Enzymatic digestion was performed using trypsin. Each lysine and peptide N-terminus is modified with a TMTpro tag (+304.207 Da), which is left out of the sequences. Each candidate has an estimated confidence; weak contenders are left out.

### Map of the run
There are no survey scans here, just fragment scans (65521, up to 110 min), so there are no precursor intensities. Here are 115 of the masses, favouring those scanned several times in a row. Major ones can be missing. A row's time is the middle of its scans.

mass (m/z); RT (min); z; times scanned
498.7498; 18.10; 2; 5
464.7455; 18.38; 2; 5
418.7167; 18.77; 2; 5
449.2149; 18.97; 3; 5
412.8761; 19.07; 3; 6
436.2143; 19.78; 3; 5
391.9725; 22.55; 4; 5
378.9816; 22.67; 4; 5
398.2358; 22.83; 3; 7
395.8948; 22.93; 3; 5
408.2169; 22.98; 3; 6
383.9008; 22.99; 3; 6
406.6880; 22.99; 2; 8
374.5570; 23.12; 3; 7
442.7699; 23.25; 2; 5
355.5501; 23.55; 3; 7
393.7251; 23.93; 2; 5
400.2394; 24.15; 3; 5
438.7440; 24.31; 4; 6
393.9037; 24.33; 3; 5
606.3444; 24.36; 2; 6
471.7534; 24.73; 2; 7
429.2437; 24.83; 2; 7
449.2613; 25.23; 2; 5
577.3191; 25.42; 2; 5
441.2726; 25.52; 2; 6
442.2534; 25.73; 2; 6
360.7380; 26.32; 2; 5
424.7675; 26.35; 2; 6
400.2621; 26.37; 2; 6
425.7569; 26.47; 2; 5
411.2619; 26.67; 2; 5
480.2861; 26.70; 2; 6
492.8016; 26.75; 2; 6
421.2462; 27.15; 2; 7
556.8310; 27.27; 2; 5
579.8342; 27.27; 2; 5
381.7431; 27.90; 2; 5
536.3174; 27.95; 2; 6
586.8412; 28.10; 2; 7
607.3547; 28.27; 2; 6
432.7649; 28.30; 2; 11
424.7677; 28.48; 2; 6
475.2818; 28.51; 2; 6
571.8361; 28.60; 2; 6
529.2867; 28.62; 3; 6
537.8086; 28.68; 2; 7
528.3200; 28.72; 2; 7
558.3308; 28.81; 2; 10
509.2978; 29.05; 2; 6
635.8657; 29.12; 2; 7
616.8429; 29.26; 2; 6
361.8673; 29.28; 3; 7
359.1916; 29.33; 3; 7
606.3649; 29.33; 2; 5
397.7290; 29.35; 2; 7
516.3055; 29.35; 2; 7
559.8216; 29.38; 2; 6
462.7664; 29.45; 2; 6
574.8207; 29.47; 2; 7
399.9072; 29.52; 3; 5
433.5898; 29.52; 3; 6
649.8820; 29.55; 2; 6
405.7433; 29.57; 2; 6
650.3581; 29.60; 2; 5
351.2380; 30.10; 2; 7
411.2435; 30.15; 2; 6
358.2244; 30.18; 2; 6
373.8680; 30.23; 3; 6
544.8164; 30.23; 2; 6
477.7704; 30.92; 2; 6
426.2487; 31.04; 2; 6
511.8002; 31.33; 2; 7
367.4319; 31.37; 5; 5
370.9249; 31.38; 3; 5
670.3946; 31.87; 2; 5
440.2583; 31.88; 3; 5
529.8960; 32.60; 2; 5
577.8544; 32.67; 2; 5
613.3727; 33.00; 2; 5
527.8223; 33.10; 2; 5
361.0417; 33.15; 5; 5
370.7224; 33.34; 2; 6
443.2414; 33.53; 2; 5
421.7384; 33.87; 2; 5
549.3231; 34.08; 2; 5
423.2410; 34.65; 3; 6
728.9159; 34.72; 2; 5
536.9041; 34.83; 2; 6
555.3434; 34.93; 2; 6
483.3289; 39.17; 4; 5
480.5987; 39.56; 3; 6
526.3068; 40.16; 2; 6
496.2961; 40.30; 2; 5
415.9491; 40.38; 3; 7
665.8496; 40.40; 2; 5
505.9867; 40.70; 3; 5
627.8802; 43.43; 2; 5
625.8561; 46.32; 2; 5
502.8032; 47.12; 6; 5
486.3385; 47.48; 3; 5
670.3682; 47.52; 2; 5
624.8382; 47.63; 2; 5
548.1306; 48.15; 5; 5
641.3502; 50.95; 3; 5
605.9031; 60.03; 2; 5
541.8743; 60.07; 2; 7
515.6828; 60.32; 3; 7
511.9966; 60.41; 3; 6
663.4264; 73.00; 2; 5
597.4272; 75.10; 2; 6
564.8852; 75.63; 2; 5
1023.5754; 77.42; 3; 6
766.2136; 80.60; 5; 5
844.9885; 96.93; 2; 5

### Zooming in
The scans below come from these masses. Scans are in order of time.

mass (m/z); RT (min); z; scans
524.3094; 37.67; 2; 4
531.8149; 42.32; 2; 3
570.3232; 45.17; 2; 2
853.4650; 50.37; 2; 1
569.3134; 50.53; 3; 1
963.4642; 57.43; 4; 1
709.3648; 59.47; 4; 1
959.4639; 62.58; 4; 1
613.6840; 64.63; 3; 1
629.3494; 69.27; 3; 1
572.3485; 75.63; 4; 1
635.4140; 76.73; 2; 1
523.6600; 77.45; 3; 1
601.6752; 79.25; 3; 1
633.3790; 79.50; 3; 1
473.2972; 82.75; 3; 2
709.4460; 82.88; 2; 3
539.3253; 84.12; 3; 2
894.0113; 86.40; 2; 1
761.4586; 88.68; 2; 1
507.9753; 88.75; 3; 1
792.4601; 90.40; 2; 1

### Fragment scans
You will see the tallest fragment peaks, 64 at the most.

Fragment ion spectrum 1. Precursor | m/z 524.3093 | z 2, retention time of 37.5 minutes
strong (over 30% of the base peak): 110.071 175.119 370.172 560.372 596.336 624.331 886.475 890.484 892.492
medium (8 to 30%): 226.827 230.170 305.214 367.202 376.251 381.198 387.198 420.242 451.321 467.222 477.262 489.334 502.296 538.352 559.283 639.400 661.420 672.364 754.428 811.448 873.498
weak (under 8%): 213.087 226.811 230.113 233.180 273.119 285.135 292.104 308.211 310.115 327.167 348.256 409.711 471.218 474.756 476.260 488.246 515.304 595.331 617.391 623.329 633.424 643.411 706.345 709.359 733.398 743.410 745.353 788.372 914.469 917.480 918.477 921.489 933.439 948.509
Fragment assignments:
mz,ion
175.119,y1 +R
387.198,y3 +PD
488.246,y4 +T
559.283,y5 +A
672.364,y6 +I
376.251,b1 +A
489.334,b2 +I
560.372,b3 +A
661.420,b4 +T
873.498,b6 +PD
273.119,y2-NH3
370.172,y3-NH3
471.218,y4-NH3
643.411,b4-H2O
348.256,a1
633.424,a4
515.304,p-H2O++
305.214,intact tag
First choice: AIATPDR
Assignment confidence: 70%

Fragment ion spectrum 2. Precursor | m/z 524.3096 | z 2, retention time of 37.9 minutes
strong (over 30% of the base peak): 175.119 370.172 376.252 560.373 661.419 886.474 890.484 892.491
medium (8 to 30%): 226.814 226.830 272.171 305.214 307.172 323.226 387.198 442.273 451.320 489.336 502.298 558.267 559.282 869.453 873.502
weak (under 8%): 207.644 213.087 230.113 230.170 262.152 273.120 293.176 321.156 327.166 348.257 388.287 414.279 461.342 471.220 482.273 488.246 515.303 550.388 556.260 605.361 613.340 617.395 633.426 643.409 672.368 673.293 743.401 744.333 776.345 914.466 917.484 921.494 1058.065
Fragment assignments:
mz,ion
175.119,y1 +R
387.198,y3 +PD
488.246,y4 +T
559.282,y5 +A
672.368,y6 +I
376.252,b1 +A
489.336,b2 +I
560.373,b3 +A
661.419,b4 +T
873.502,b6 +PD
273.120,y2-NH3
370.172,y3-NH3
471.220,y4-NH3
643.409,b4-H2O
348.257,a1
461.342,a2
633.426,a4
515.303,p-H2O++
305.214,intact tag
First choice: AIATPDR
Assignment confidence: 75%

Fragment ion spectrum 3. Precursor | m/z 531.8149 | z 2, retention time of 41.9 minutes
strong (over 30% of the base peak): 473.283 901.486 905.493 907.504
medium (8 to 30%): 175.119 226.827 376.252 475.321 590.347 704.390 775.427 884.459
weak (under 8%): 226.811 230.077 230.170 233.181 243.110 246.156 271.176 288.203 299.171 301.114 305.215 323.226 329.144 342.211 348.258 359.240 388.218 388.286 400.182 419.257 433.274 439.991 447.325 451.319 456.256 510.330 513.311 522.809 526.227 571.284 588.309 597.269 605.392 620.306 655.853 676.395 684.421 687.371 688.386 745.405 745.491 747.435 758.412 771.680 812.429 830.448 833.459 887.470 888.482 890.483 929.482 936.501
Fragment assignments:
mz,ion
175.119,y1 +R
288.203,y2 +L
359.240,y3 +A
473.283,y4 +N
588.309,y5 +D
687.371,y6 +V
376.252,b1 +A
475.321,b2 +V
590.347,b3 +D
704.390,b4 +N
775.427,b5 +A
271.176,y2-NH3
342.211,y3-NH3
456.256,y4-NH3
571.284,y5-NH3
348.258,a1
447.325,a2
676.395,a4
747.435,a5
522.809,p-H2O++
299.171,int(NAL)
301.114,int(DNA)
329.144,int(VDN)
400.182,int(VDNA)
305.215,intact tag
First choice: AVDNALR
Assignment confidence: 99%

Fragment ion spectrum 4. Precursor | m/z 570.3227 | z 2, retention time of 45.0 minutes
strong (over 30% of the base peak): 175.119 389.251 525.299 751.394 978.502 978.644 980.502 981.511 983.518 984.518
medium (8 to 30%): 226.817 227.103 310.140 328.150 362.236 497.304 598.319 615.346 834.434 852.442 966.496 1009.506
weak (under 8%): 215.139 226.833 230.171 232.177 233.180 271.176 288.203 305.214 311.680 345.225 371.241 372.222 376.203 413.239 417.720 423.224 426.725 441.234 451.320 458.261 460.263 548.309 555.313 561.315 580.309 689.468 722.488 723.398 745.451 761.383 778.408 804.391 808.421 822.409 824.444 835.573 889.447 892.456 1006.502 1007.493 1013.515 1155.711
Fragment assignments:
mz,ion
175.119,y1 +R
288.203,y2 +L
389.251,y3 +T
615.346,y5 +PE
778.408,y6 +Y
362.236,b1 +G
525.299,b2 +Y
751.394,b4 +PE
852.442,b5 +T
271.176,y2-NH3
371.241,y3-H2O
372.222,y3-NH3
598.319,y5-NH3
761.383,y6-NH3
834.434,b5-H2O
497.304,a2
723.398,a4
824.444,a5
561.315,p-H2O++
310.140,int(PET-H2O)
328.150,int(PET)
441.234,int(PETL)
305.214,intact tag
First choice: GYPETLR
Assignment confidence: 98%

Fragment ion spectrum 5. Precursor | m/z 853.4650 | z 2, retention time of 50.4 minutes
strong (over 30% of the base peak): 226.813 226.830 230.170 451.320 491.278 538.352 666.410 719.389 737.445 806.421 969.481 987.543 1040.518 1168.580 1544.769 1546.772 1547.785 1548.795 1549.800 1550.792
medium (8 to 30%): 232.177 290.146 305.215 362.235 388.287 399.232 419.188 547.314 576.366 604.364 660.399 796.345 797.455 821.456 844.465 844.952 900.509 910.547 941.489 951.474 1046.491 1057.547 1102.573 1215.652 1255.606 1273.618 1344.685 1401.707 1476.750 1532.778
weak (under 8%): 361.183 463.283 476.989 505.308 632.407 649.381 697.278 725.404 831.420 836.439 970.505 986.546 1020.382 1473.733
Fragment assignments:
mz,ion
451.320,y1 +K
538.352,y2 +S
666.410,y3 +Q
737.445,y4 +A
900.509,y5 +Y
987.543,y6 +S
1102.573,y7 +D
1215.652,y8 +I
1344.685,y9 +E
362.235,b1 +G
491.278,b2 +E
604.364,b3 +I
719.389,b4 +D
806.421,b5 +S
969.481,b6 +Y
1040.518,b7 +A
1168.580,b8 +Q
1255.606,b9 +S
649.381,y3-NH3
951.474,b6-H2O
463.283,a2
576.366,a3
941.489,a6
844.465,p-H2O++
844.952,p-NH3++
305.215,intact tag
First choice: GEIDSYAQSK
Assignment confidence: 99%

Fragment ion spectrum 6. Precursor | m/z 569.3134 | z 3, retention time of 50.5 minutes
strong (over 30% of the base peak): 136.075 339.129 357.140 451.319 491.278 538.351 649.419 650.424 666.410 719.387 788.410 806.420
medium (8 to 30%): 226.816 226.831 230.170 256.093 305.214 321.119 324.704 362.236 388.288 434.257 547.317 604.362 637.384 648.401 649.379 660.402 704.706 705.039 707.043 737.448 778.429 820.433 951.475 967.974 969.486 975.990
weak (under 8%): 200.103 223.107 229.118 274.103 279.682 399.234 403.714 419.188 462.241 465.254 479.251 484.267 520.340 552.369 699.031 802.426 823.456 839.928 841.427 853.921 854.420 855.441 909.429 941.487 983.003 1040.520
Same neutral mass as scan 5, at another charge and at about the same time. The peaks in common include scan 5's b4, b5, b6, b7, y1, y2, y3 and y4.
Fragment assignments:
mz,ion
451.319,y1 +K
538.351,y2 +S
666.410,y3 +Q
737.448,y4 +A
362.236,b1 +G
491.278,b2 +E
604.362,b3 +I
719.387,b4 +D
806.420,b5 +S
969.486,b6 +Y
1040.520,b7 +A
520.340,y2-H2O
648.401,y3-H2O
649.379,y3-NH3
324.704,y3-H2O++
788.410,b5-H2O
951.475,b6-H2O
778.429,a5
941.487,a6
200.103,int(AQ)
229.118,int(ID)
136.075,Y immonium
305.214,intact tag
First choice: GEIDSYAQSK
Assignment confidence: 99%
Likely co-fragmented peptide: GANIHIVYDEDR/3 at m/z 569.30, with y3 419.188, b3 547.317, b4 660.402, y7 909.429

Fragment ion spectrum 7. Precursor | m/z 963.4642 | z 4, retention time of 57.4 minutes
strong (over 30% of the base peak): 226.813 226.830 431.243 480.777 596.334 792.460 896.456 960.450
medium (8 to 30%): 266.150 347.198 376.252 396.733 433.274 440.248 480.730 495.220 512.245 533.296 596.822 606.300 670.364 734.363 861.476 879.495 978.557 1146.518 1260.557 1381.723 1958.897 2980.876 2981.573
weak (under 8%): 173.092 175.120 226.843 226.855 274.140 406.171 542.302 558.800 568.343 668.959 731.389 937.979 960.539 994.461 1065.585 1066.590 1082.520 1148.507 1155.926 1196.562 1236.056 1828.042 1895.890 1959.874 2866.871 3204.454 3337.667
Fragment assignments:
mz,ion
175.120,y1 +R
606.300,y5
734.363,y6 +Q
960.450,y8 +PE
480.730,y8++
1146.518,y10 +GE
1260.557,y11 +N
1958.897,y18
376.252,b1 +A
433.274,b2 +G
596.334,b3 +Y
792.460,b5 +PV
879.495,b6 +S
978.557,b7 +V
1065.585,b8 +S
1381.723,b12
542.302,y5-CH4SO
670.364,y6-CH4SO
896.456,y8-CH4SO
1082.520,y10-CH4SO
1196.562,y11-CH4SO
861.476,b6-H2O
960.539,b7-H2O
568.343,a3
173.092,int(AT)
274.140,int(SVS)
512.245,int(PAASNA)
1066.590,b8 isotope
First choice: AGYPVSVSSGATPAASNAPSVESAQNGEPEQGNM[Oxidation]LR
Assignment confidence: 90%

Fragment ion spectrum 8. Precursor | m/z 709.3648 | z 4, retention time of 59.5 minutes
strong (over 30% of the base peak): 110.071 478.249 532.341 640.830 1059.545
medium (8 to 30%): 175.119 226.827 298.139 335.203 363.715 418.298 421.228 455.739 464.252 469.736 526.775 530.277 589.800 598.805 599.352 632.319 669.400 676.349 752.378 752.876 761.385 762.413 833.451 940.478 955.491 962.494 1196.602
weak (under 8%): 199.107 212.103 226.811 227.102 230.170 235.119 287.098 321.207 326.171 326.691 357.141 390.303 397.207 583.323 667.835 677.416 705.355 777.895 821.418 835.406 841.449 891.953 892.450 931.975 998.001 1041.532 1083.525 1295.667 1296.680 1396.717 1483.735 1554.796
Fragment assignments:
mz,ion
175.119,y1 +R
599.352,y5
762.413,y6 +Y
833.451,y7 +A
962.494,y8 +E
1059.545,y9 +P
530.277,y9++
1196.602,y10 +H
598.805,y10++
1295.667,y11 +V
1396.717,y12 +T
1554.796,y14 +AS
777.895,y14++
835.406,y15++ +D
891.953,y16++ +L
940.478,y17++ +P
1083.525,y20++ +GDN
418.298,b1 +I
532.341,b2 +N
669.400,b3 +H
335.203,b3++
363.715,b4++ +G
841.449,b5 +D
421.228,b5++
955.491,b6 +N
478.249,b6++
526.775,b7++ +P
583.323,b8++ +L
640.830,b9++ +D
676.349,b10++ +A
1041.532,y9-H2O
589.800,y10-H2O++
931.975,y17-NH3++
326.691,b3-NH3++
469.736,b6-NH3++
632.319,b9-NH3++
667.835,b10-NH3++
761.385,b12-H2O++
390.303,a1
199.107,int(PE-CO)
212.103,int(NP)
227.102,int(PE)
235.119,int(HP)
287.098,int(GDN)
298.139,int(PEA)
326.171,int(PLD)
397.207,int(PLDA)
110.071,H immonium
892.450,y16++ isotope
1296.680,y11 isotope
First choice: INHGDNPLDASTVHPEAYPVVER
Assignment confidence: 99%

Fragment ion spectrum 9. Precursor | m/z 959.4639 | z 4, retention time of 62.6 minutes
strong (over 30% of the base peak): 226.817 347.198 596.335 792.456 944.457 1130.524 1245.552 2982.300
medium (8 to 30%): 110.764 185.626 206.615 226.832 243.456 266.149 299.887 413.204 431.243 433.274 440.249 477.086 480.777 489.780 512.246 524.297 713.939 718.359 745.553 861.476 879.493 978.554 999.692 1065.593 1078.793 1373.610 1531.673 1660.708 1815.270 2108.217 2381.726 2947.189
Compared with scan 7, the neutral mass is about 16.00 Da lighter. Shared peaks include that scan's b2, b3, b5, b6, b7 and b8. Moved by the same mass: scan 7's y6 to 718.359, y8 to 944.457, y10 to 1130.524.
Fragment assignments:
mz,ion
718.359,y6
944.457,y8 +PE
1130.524,y10 +GE
433.274,b2 +AG
596.335,b3 +Y
792.456,b5 +PV
879.493,b6 +S
978.554,b7 +V
1065.593,b8 +S
861.476,b6-H2O
413.204,int(PSVE)
512.246,int(PAASNA)
First choice: AGYPVSVSSGATPAASNAPSVESAQNGEPEQGNMLR
Assignment confidence: 90%

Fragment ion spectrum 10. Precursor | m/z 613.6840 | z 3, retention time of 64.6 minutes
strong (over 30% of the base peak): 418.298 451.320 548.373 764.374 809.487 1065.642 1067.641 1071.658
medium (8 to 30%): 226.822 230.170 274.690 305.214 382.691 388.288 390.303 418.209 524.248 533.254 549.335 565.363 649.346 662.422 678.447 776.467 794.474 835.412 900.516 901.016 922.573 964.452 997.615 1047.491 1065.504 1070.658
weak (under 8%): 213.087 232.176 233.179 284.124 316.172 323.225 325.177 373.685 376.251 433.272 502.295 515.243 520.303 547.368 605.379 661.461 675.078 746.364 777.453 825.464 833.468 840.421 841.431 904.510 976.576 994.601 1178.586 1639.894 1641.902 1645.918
Fragment assignments:
mz,ion
451.320,y1 +K
548.373,y2 +P
274.690,y2++
661.461,y3 +L
376.251,b1 +A
433.272,b2 +G
520.303,b3 +S
649.346,b4 +E
764.374,b5 +D
835.412,b6 +A
964.452,b7 +E
1065.504,b8 +T
1178.586,b9 +L
502.295,b3-H2O
746.364,b5-H2O
1047.491,b8-H2O
305.214,intact tag
First choice: AGSEDAETLLPK
Assignment confidence: 99%

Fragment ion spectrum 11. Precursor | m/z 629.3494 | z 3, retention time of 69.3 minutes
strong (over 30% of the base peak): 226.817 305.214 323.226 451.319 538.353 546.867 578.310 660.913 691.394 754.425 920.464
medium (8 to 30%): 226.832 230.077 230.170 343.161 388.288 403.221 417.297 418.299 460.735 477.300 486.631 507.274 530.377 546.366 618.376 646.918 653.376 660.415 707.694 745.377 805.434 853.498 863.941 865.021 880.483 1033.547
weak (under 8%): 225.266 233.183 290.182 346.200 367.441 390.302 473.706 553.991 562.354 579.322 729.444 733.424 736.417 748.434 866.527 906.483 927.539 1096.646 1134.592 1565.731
Fragment assignments:
mz,ion
451.319,y1 +K
538.353,y2 +S
653.376,y3 +D
754.425,y4 +T
853.498,y5 +V
507.274,b2 +SD
578.310,b3 +A
691.394,b4 +L
805.434,b5 +N
920.464,b6 +D
1033.547,b7 +L
736.417,y4-H2O
230.077,int(ND)
343.161,int(LND)
305.214,intact tag
First choice: SDALNDLVTDSK
Assignment confidence: 99%

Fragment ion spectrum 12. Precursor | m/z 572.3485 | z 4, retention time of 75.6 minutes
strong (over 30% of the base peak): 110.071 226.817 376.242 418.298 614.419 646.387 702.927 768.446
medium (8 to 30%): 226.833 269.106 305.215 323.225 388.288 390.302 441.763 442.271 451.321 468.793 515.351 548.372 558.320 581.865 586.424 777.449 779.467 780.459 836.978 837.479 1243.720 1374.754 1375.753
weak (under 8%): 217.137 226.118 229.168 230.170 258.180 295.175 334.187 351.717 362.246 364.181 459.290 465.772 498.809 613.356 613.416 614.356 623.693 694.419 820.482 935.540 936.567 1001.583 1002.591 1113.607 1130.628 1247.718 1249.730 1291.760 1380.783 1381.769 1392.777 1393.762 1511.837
Fragment assignments:
mz,ion
581.865,y7++
1291.760,y8 +E
646.387,y8++
702.927,y9++ +I
768.446,y10++ +M
836.978,y11++ +H
558.320,y11+++
623.693,y13+++ +PV
418.298,b1 +I
515.351,b2 +P
614.419,b3 +V
376.242,b4++ +H
441.763,b5++ +M
694.419,y9-NH3++
390.302,a1
586.424,a3
269.106,int(HM)
334.187,int(PVH)
110.071,H immonium
305.215,intact tag
837.479,y11++ isotope
First choice: IPVHMIETINKLNR
Assignment confidence: 90%

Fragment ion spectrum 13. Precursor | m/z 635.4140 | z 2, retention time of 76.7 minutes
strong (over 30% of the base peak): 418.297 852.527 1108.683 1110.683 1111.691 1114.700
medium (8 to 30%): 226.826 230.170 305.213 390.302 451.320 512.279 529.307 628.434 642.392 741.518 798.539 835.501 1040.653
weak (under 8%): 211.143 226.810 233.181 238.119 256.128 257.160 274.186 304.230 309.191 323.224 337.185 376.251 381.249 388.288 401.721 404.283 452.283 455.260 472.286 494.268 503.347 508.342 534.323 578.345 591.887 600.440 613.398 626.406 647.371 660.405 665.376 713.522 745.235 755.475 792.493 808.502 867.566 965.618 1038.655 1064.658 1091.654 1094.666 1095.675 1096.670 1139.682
Fragment assignments:
mz,ion
274.186,y2 +VR
472.286,y4 +PT
529.307,y5 +G
642.392,y6 +I
755.475,y7 +L
852.527,y8 +P
418.297,b1 +L
628.434,b3 +PL
741.518,b4 +I
798.539,b5 +G
257.160,y2-NH3
455.260,y4-NH3
512.279,y5-NH3
835.501,y8-NH3
390.302,a1
600.440,a3
713.522,a4
626.406,p-H2O++
211.143,int(PL)
238.119,int(GPT-H2O)
256.128,int(GPT)
381.249,int(PLIG)
305.213,intact tag
First choice: LPLIGPTVR
Assignment confidence: 99%

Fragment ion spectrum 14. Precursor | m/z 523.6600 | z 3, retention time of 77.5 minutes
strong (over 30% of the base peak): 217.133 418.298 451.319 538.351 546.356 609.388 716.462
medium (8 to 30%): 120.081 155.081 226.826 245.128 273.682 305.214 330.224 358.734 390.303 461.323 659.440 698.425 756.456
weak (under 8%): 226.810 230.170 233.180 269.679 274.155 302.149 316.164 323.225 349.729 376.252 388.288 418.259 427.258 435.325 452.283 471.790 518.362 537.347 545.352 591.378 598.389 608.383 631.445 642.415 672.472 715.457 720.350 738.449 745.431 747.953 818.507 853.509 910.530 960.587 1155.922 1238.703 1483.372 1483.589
Fragment assignments:
mz,ion
451.319,y1 +K
538.351,y2 +S
269.679,y2++
609.388,y3 +A
756.456,y4 +F
853.509,y5 +P
427.258,y5++
910.530,y6 +G
418.298,b1 +I
546.356,b2 +Q
659.440,b3 +L
716.462,b4 +G
960.587,b6 +PF
591.378,y3-H2O
738.449,y4-H2O
642.415,b3-NH3
390.303,a1
518.362,a2
631.445,a3
155.081,int(GP)
217.133,int(PF-CO)
245.128,int(PF)
302.149,int(GPF)
316.164,int(PFA)
120.081,F immonium
305.214,intact tag
First choice: IQLGPFASK
Assignment confidence: 99%

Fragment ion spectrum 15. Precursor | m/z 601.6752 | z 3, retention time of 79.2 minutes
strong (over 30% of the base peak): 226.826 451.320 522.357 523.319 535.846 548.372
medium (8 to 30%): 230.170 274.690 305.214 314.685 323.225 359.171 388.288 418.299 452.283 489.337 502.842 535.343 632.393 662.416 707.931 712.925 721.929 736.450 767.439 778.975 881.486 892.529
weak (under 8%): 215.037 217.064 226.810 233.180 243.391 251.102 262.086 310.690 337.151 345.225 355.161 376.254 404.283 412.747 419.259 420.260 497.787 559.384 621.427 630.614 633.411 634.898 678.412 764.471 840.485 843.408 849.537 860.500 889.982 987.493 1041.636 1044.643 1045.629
Fragment assignments:
mz,ion
451.320,y1 +K
548.372,y2 +P
274.690,y2++
662.416,y3 +N
452.283,b1 +F
523.319,b2 +A
767.439,b4 +PF
881.486,b5 +N
359.171,int(PFN)
305.214,intact tag
First choice: FAPFNLM[Oxidation]NPK
Assignment confidence: 99%

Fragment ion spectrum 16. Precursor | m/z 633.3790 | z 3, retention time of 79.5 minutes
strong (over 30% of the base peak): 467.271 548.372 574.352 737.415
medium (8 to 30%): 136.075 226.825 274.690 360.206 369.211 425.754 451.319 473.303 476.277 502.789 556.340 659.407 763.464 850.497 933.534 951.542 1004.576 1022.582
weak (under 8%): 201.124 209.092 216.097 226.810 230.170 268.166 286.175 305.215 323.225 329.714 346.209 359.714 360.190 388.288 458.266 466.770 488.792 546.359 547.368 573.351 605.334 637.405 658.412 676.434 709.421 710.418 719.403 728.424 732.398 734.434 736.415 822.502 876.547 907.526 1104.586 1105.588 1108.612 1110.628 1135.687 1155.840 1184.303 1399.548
Fragment assignments:
mz,ion
451.319,y1 +K
548.372,y2 +P
274.690,y2++
676.434,y3 +Q
763.464,y4 +S
876.547,y5 +L
473.303,b2 +PA
574.352,b3 +T
737.415,b4 +Y
850.497,b5 +L
951.542,b6 +T
1022.582,b7 +A
659.407,y3-NH3
556.340,b3-H2O
719.403,b4-H2O
933.534,b6-H2O
1004.576,b7-H2O
546.359,a3
709.421,a4
822.502,a5
201.124,int(LS)
216.097,int(SQ)
268.166,int(LTA-H2O)
286.175,int(LTA)
136.075,Y immonium
305.215,intact tag
First choice: PATYLTALSQPK
Assignment confidence: 99%

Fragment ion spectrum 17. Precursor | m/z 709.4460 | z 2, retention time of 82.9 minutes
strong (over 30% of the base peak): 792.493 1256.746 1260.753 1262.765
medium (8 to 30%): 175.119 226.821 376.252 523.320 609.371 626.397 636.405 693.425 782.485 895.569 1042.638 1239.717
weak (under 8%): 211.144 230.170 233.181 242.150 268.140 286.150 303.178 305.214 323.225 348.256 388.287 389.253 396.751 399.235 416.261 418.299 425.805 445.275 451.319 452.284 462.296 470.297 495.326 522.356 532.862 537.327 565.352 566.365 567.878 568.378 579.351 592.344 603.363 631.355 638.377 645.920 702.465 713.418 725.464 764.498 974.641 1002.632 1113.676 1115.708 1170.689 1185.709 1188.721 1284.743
Fragment assignments:
mz,ion
175.119,y1 +R
303.178,y2 +Q
416.261,y3 +I
626.397,y5 +PI
725.464,y6 +V
782.485,y7 +G
895.569,y8 +L
1042.638,y9 +F
376.252,b1 +A
523.320,b2 +F
636.405,b3 +L
693.425,b4 +G
792.493,b5 +V
1002.632,b7 +PI
1115.708,b8 +I
286.150,y2-NH3
399.235,y3-NH3
609.371,y5-NH3
348.256,a1
495.326,a2
764.498,a5
974.641,a7
452.284,int(PIIQ)
305.214,intact tag
First choice: AFLGVPIIQR
Assignment confidence: 99%

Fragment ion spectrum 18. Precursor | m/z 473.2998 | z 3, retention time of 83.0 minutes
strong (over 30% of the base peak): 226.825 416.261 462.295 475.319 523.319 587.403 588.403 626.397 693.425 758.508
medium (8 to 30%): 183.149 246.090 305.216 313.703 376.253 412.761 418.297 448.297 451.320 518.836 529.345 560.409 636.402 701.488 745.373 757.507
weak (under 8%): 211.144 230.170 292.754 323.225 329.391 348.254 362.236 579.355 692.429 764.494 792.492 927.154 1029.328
The same neutral mass as scan 17, in a different charge state and at about the same time. Shared peaks include that scan's b1, b2, b3, b4, b5, y3 and y5.
Fragment assignments:
mz,ion
416.261,y3 +IQR
529.345,y4 +I
626.397,y5 +P
313.703,y5++
376.253,b1 +A
523.319,b2 +F
636.402,b3 +L
693.425,b4 +G
792.492,b5 +V
348.254,a1
764.494,a5
305.216,intact tag
First choice: AFLGVPIIQR
Assignment confidence: 99%

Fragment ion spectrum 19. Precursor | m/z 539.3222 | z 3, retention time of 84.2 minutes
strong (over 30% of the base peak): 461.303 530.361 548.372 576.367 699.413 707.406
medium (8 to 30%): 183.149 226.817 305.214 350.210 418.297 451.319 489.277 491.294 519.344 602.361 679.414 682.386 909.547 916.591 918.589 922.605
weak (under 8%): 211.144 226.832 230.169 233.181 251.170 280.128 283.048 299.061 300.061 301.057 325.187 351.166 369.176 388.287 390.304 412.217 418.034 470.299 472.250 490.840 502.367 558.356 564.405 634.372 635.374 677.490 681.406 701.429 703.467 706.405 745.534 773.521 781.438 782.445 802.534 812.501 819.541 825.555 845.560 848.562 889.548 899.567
Fragment assignments:
mz,ion
489.277,y4
602.361,y5 +L
699.413,y6 +P
350.210,y6++
812.501,y7 +I
909.547,y8 +P
418.297,b1 +L
519.344,b2 +T
576.367,b3 +G
707.406,b4 +M
472.250,y4-NH3
681.406,y6-H2O
682.386,y6-NH3
558.356,b3-H2O
390.304,a1
548.372,a3
679.414,a4
183.149,int(PI-CO)
211.144,int(PI)
325.187,int(PLN)
412.217,int(PLNS)
305.214,intact tag
First choice: LTGMPIPLNSLR
Assignment confidence: 99%

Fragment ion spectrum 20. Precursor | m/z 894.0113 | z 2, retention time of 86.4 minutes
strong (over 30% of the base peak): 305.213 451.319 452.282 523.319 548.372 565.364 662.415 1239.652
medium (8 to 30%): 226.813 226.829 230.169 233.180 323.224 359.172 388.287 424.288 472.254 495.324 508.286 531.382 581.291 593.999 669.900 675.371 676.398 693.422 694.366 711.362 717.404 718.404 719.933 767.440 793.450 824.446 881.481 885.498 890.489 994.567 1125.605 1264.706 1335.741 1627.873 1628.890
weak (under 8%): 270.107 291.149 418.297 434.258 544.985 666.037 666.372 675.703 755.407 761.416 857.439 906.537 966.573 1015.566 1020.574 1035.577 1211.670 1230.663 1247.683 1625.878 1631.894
Against scan 15, the neutral mass is about 16.00 Da lighter. The peaks in common include scan 15's b1, b2, b4, b5, y1, y2 and y3.
Fragment assignments:
mz,ion
451.319,y1 +K
548.372,y2 +P
662.415,y3 +N
793.450,y4 +M
906.537,y5 +L
1020.574,y6 +N
1264.706,y8 +PF
1335.741,y9 +A
452.282,b1 +F
523.319,b2 +A
767.440,b4 +PF
881.481,b5 +N
994.567,b6 +L
1125.605,b7 +M
1239.652,b8 +N
1247.683,y8-NH3
424.288,a1
495.324,a2
966.573,a6
885.498,p-NH3++
359.172,int(PFN)
472.254,int(PFNL)
305.213,intact tag
First choice: FAPFNLMNPK
Assignment confidence: 99%

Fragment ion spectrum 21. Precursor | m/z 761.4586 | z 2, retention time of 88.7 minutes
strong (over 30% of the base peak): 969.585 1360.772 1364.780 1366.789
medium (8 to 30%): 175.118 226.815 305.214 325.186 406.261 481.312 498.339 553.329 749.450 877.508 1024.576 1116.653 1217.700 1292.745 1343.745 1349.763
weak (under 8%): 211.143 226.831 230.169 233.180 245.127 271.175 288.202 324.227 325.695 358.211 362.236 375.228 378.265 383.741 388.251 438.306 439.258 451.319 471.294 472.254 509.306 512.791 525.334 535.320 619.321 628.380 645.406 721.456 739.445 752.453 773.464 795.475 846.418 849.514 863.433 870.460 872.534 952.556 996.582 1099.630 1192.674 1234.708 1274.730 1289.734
Fragment assignments:
mz,ion
175.118,y1 +R
288.202,y2 +L
498.339,y4 +PL
645.406,y5 +F
773.464,y6 +Q
872.534,y7 +V
969.585,y8 +P
1116.653,y9 +F
406.261,b1 +T
553.329,b2 +F
749.450,b4 +PV
877.508,b5 +Q
1024.576,b6 +F
1234.708,b8 +PL
271.175,y2-NH3
481.312,y4-NH3
628.380,y5-NH3
952.556,y8-NH3
1099.630,y9-NH3
535.320,b2-H2O
378.265,a1
525.334,a2
721.456,a4
849.514,a5
996.582,a6
752.453,p-H2O++
211.143,int(PL)
245.127,int(FP)
324.227,int(PLL)
325.186,int(PVQ)
358.211,int(FPL)
471.294,int(FPLL)
472.254,int(FPVQ)
305.214,intact tag
First choice: TFPVQFPLLR
Assignment confidence: 99%

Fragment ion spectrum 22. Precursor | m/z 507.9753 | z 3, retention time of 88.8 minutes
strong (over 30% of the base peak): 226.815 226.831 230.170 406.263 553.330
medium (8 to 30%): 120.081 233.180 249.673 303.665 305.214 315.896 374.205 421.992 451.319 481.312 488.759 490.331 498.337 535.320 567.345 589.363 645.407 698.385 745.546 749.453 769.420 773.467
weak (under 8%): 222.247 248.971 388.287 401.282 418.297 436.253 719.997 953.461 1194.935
The same neutral mass as scan 21, at another charge and at about the same time. The peaks in common include scan 21's b1, b2, b4, y4, y5 and y6.
Fragment assignments:
mz,ion
401.282,y3 +LLR
498.337,y4 +P
249.673,y4++
645.407,y5 +F
773.467,y6 +Q
406.263,b1 +T
553.330,b2 +F
749.453,b4 +PV
481.312,y4-NH3
535.320,b2-H2O
120.081,F immonium
305.214,intact tag
First choice: TFPVQFPLLR
Assignment confidence: 99%

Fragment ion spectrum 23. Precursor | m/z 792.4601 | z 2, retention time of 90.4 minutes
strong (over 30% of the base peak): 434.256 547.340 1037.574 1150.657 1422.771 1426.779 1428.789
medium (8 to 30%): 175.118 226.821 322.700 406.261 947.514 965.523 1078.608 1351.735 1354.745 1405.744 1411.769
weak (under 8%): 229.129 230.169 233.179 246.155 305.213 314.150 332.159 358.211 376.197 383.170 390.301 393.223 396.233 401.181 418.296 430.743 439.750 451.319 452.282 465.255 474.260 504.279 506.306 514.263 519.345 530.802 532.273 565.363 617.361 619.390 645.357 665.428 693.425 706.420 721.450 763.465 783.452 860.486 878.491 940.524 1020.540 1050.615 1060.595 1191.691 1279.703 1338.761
Fragment assignments:
mz,ion
175.118,y1 +R
246.155,y2 +A
393.223,y3 +F
506.306,y4 +I
619.390,y5 +L
706.420,y6 +S
940.524,y8 +FS
1037.574,y9 +P
1150.657,y10 +L
434.256,b1 +E
547.340,b2 +L
878.491,b5 +PFS
965.523,b6 +S
1078.608,b7 +L
1191.691,b8 +I
1338.761,b9 +F
229.129,y2-NH3
376.197,y3-NH3
1020.540,y9-NH3
860.486,b5-H2O
947.514,b6-H2O
1060.595,b7-H2O
406.261,a1
519.345,a2
1050.615,a7
783.452,p-H2O++
314.150,int(PFS-H2O)
332.159,int(PFS)
358.211,int(LPF)
532.273,int(PFSSL)
645.357,int(PFSSLI)
305.213,intact tag
First choice: ELPFSSLIFAR
Assignment confidence: 99%

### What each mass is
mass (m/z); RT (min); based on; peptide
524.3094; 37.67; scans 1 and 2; AIATPDR (uncertain)
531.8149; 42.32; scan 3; AVDNALR
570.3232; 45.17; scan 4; GYPETLR
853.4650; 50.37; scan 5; GEIDSYAQSK
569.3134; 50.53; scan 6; GEIDSYAQSK
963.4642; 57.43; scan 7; AGYPVSVSSGATPAASNAPSVESAQNGEPEQGNM[Oxidation]LR
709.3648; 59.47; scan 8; INHGDNPLDASTVHPEAYPVVER
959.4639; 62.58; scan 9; AGYPVSVSSGATPAASNAPSVESAQNGEPEQGNMLR
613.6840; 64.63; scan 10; AGSEDAETLLPK
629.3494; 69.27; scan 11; SDALNDLVTDSK
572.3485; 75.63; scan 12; IPVHMIETINKLNR
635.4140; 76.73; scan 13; LPLIGPTVR
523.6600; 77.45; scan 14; IQLGPFASK
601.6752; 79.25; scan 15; FAPFNLM[Oxidation]NPK
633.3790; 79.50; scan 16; PATYLTALSQPK
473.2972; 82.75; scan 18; AFLGVPIIQR
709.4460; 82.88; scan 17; AFLGVPIIQR
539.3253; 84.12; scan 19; LTGMPIPLNSLR
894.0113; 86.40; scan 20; FAPFNLMNPK
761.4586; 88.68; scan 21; TFPVQFPLLR
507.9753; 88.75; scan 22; TFPVQFPLLR
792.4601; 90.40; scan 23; ELPFSSLIFAR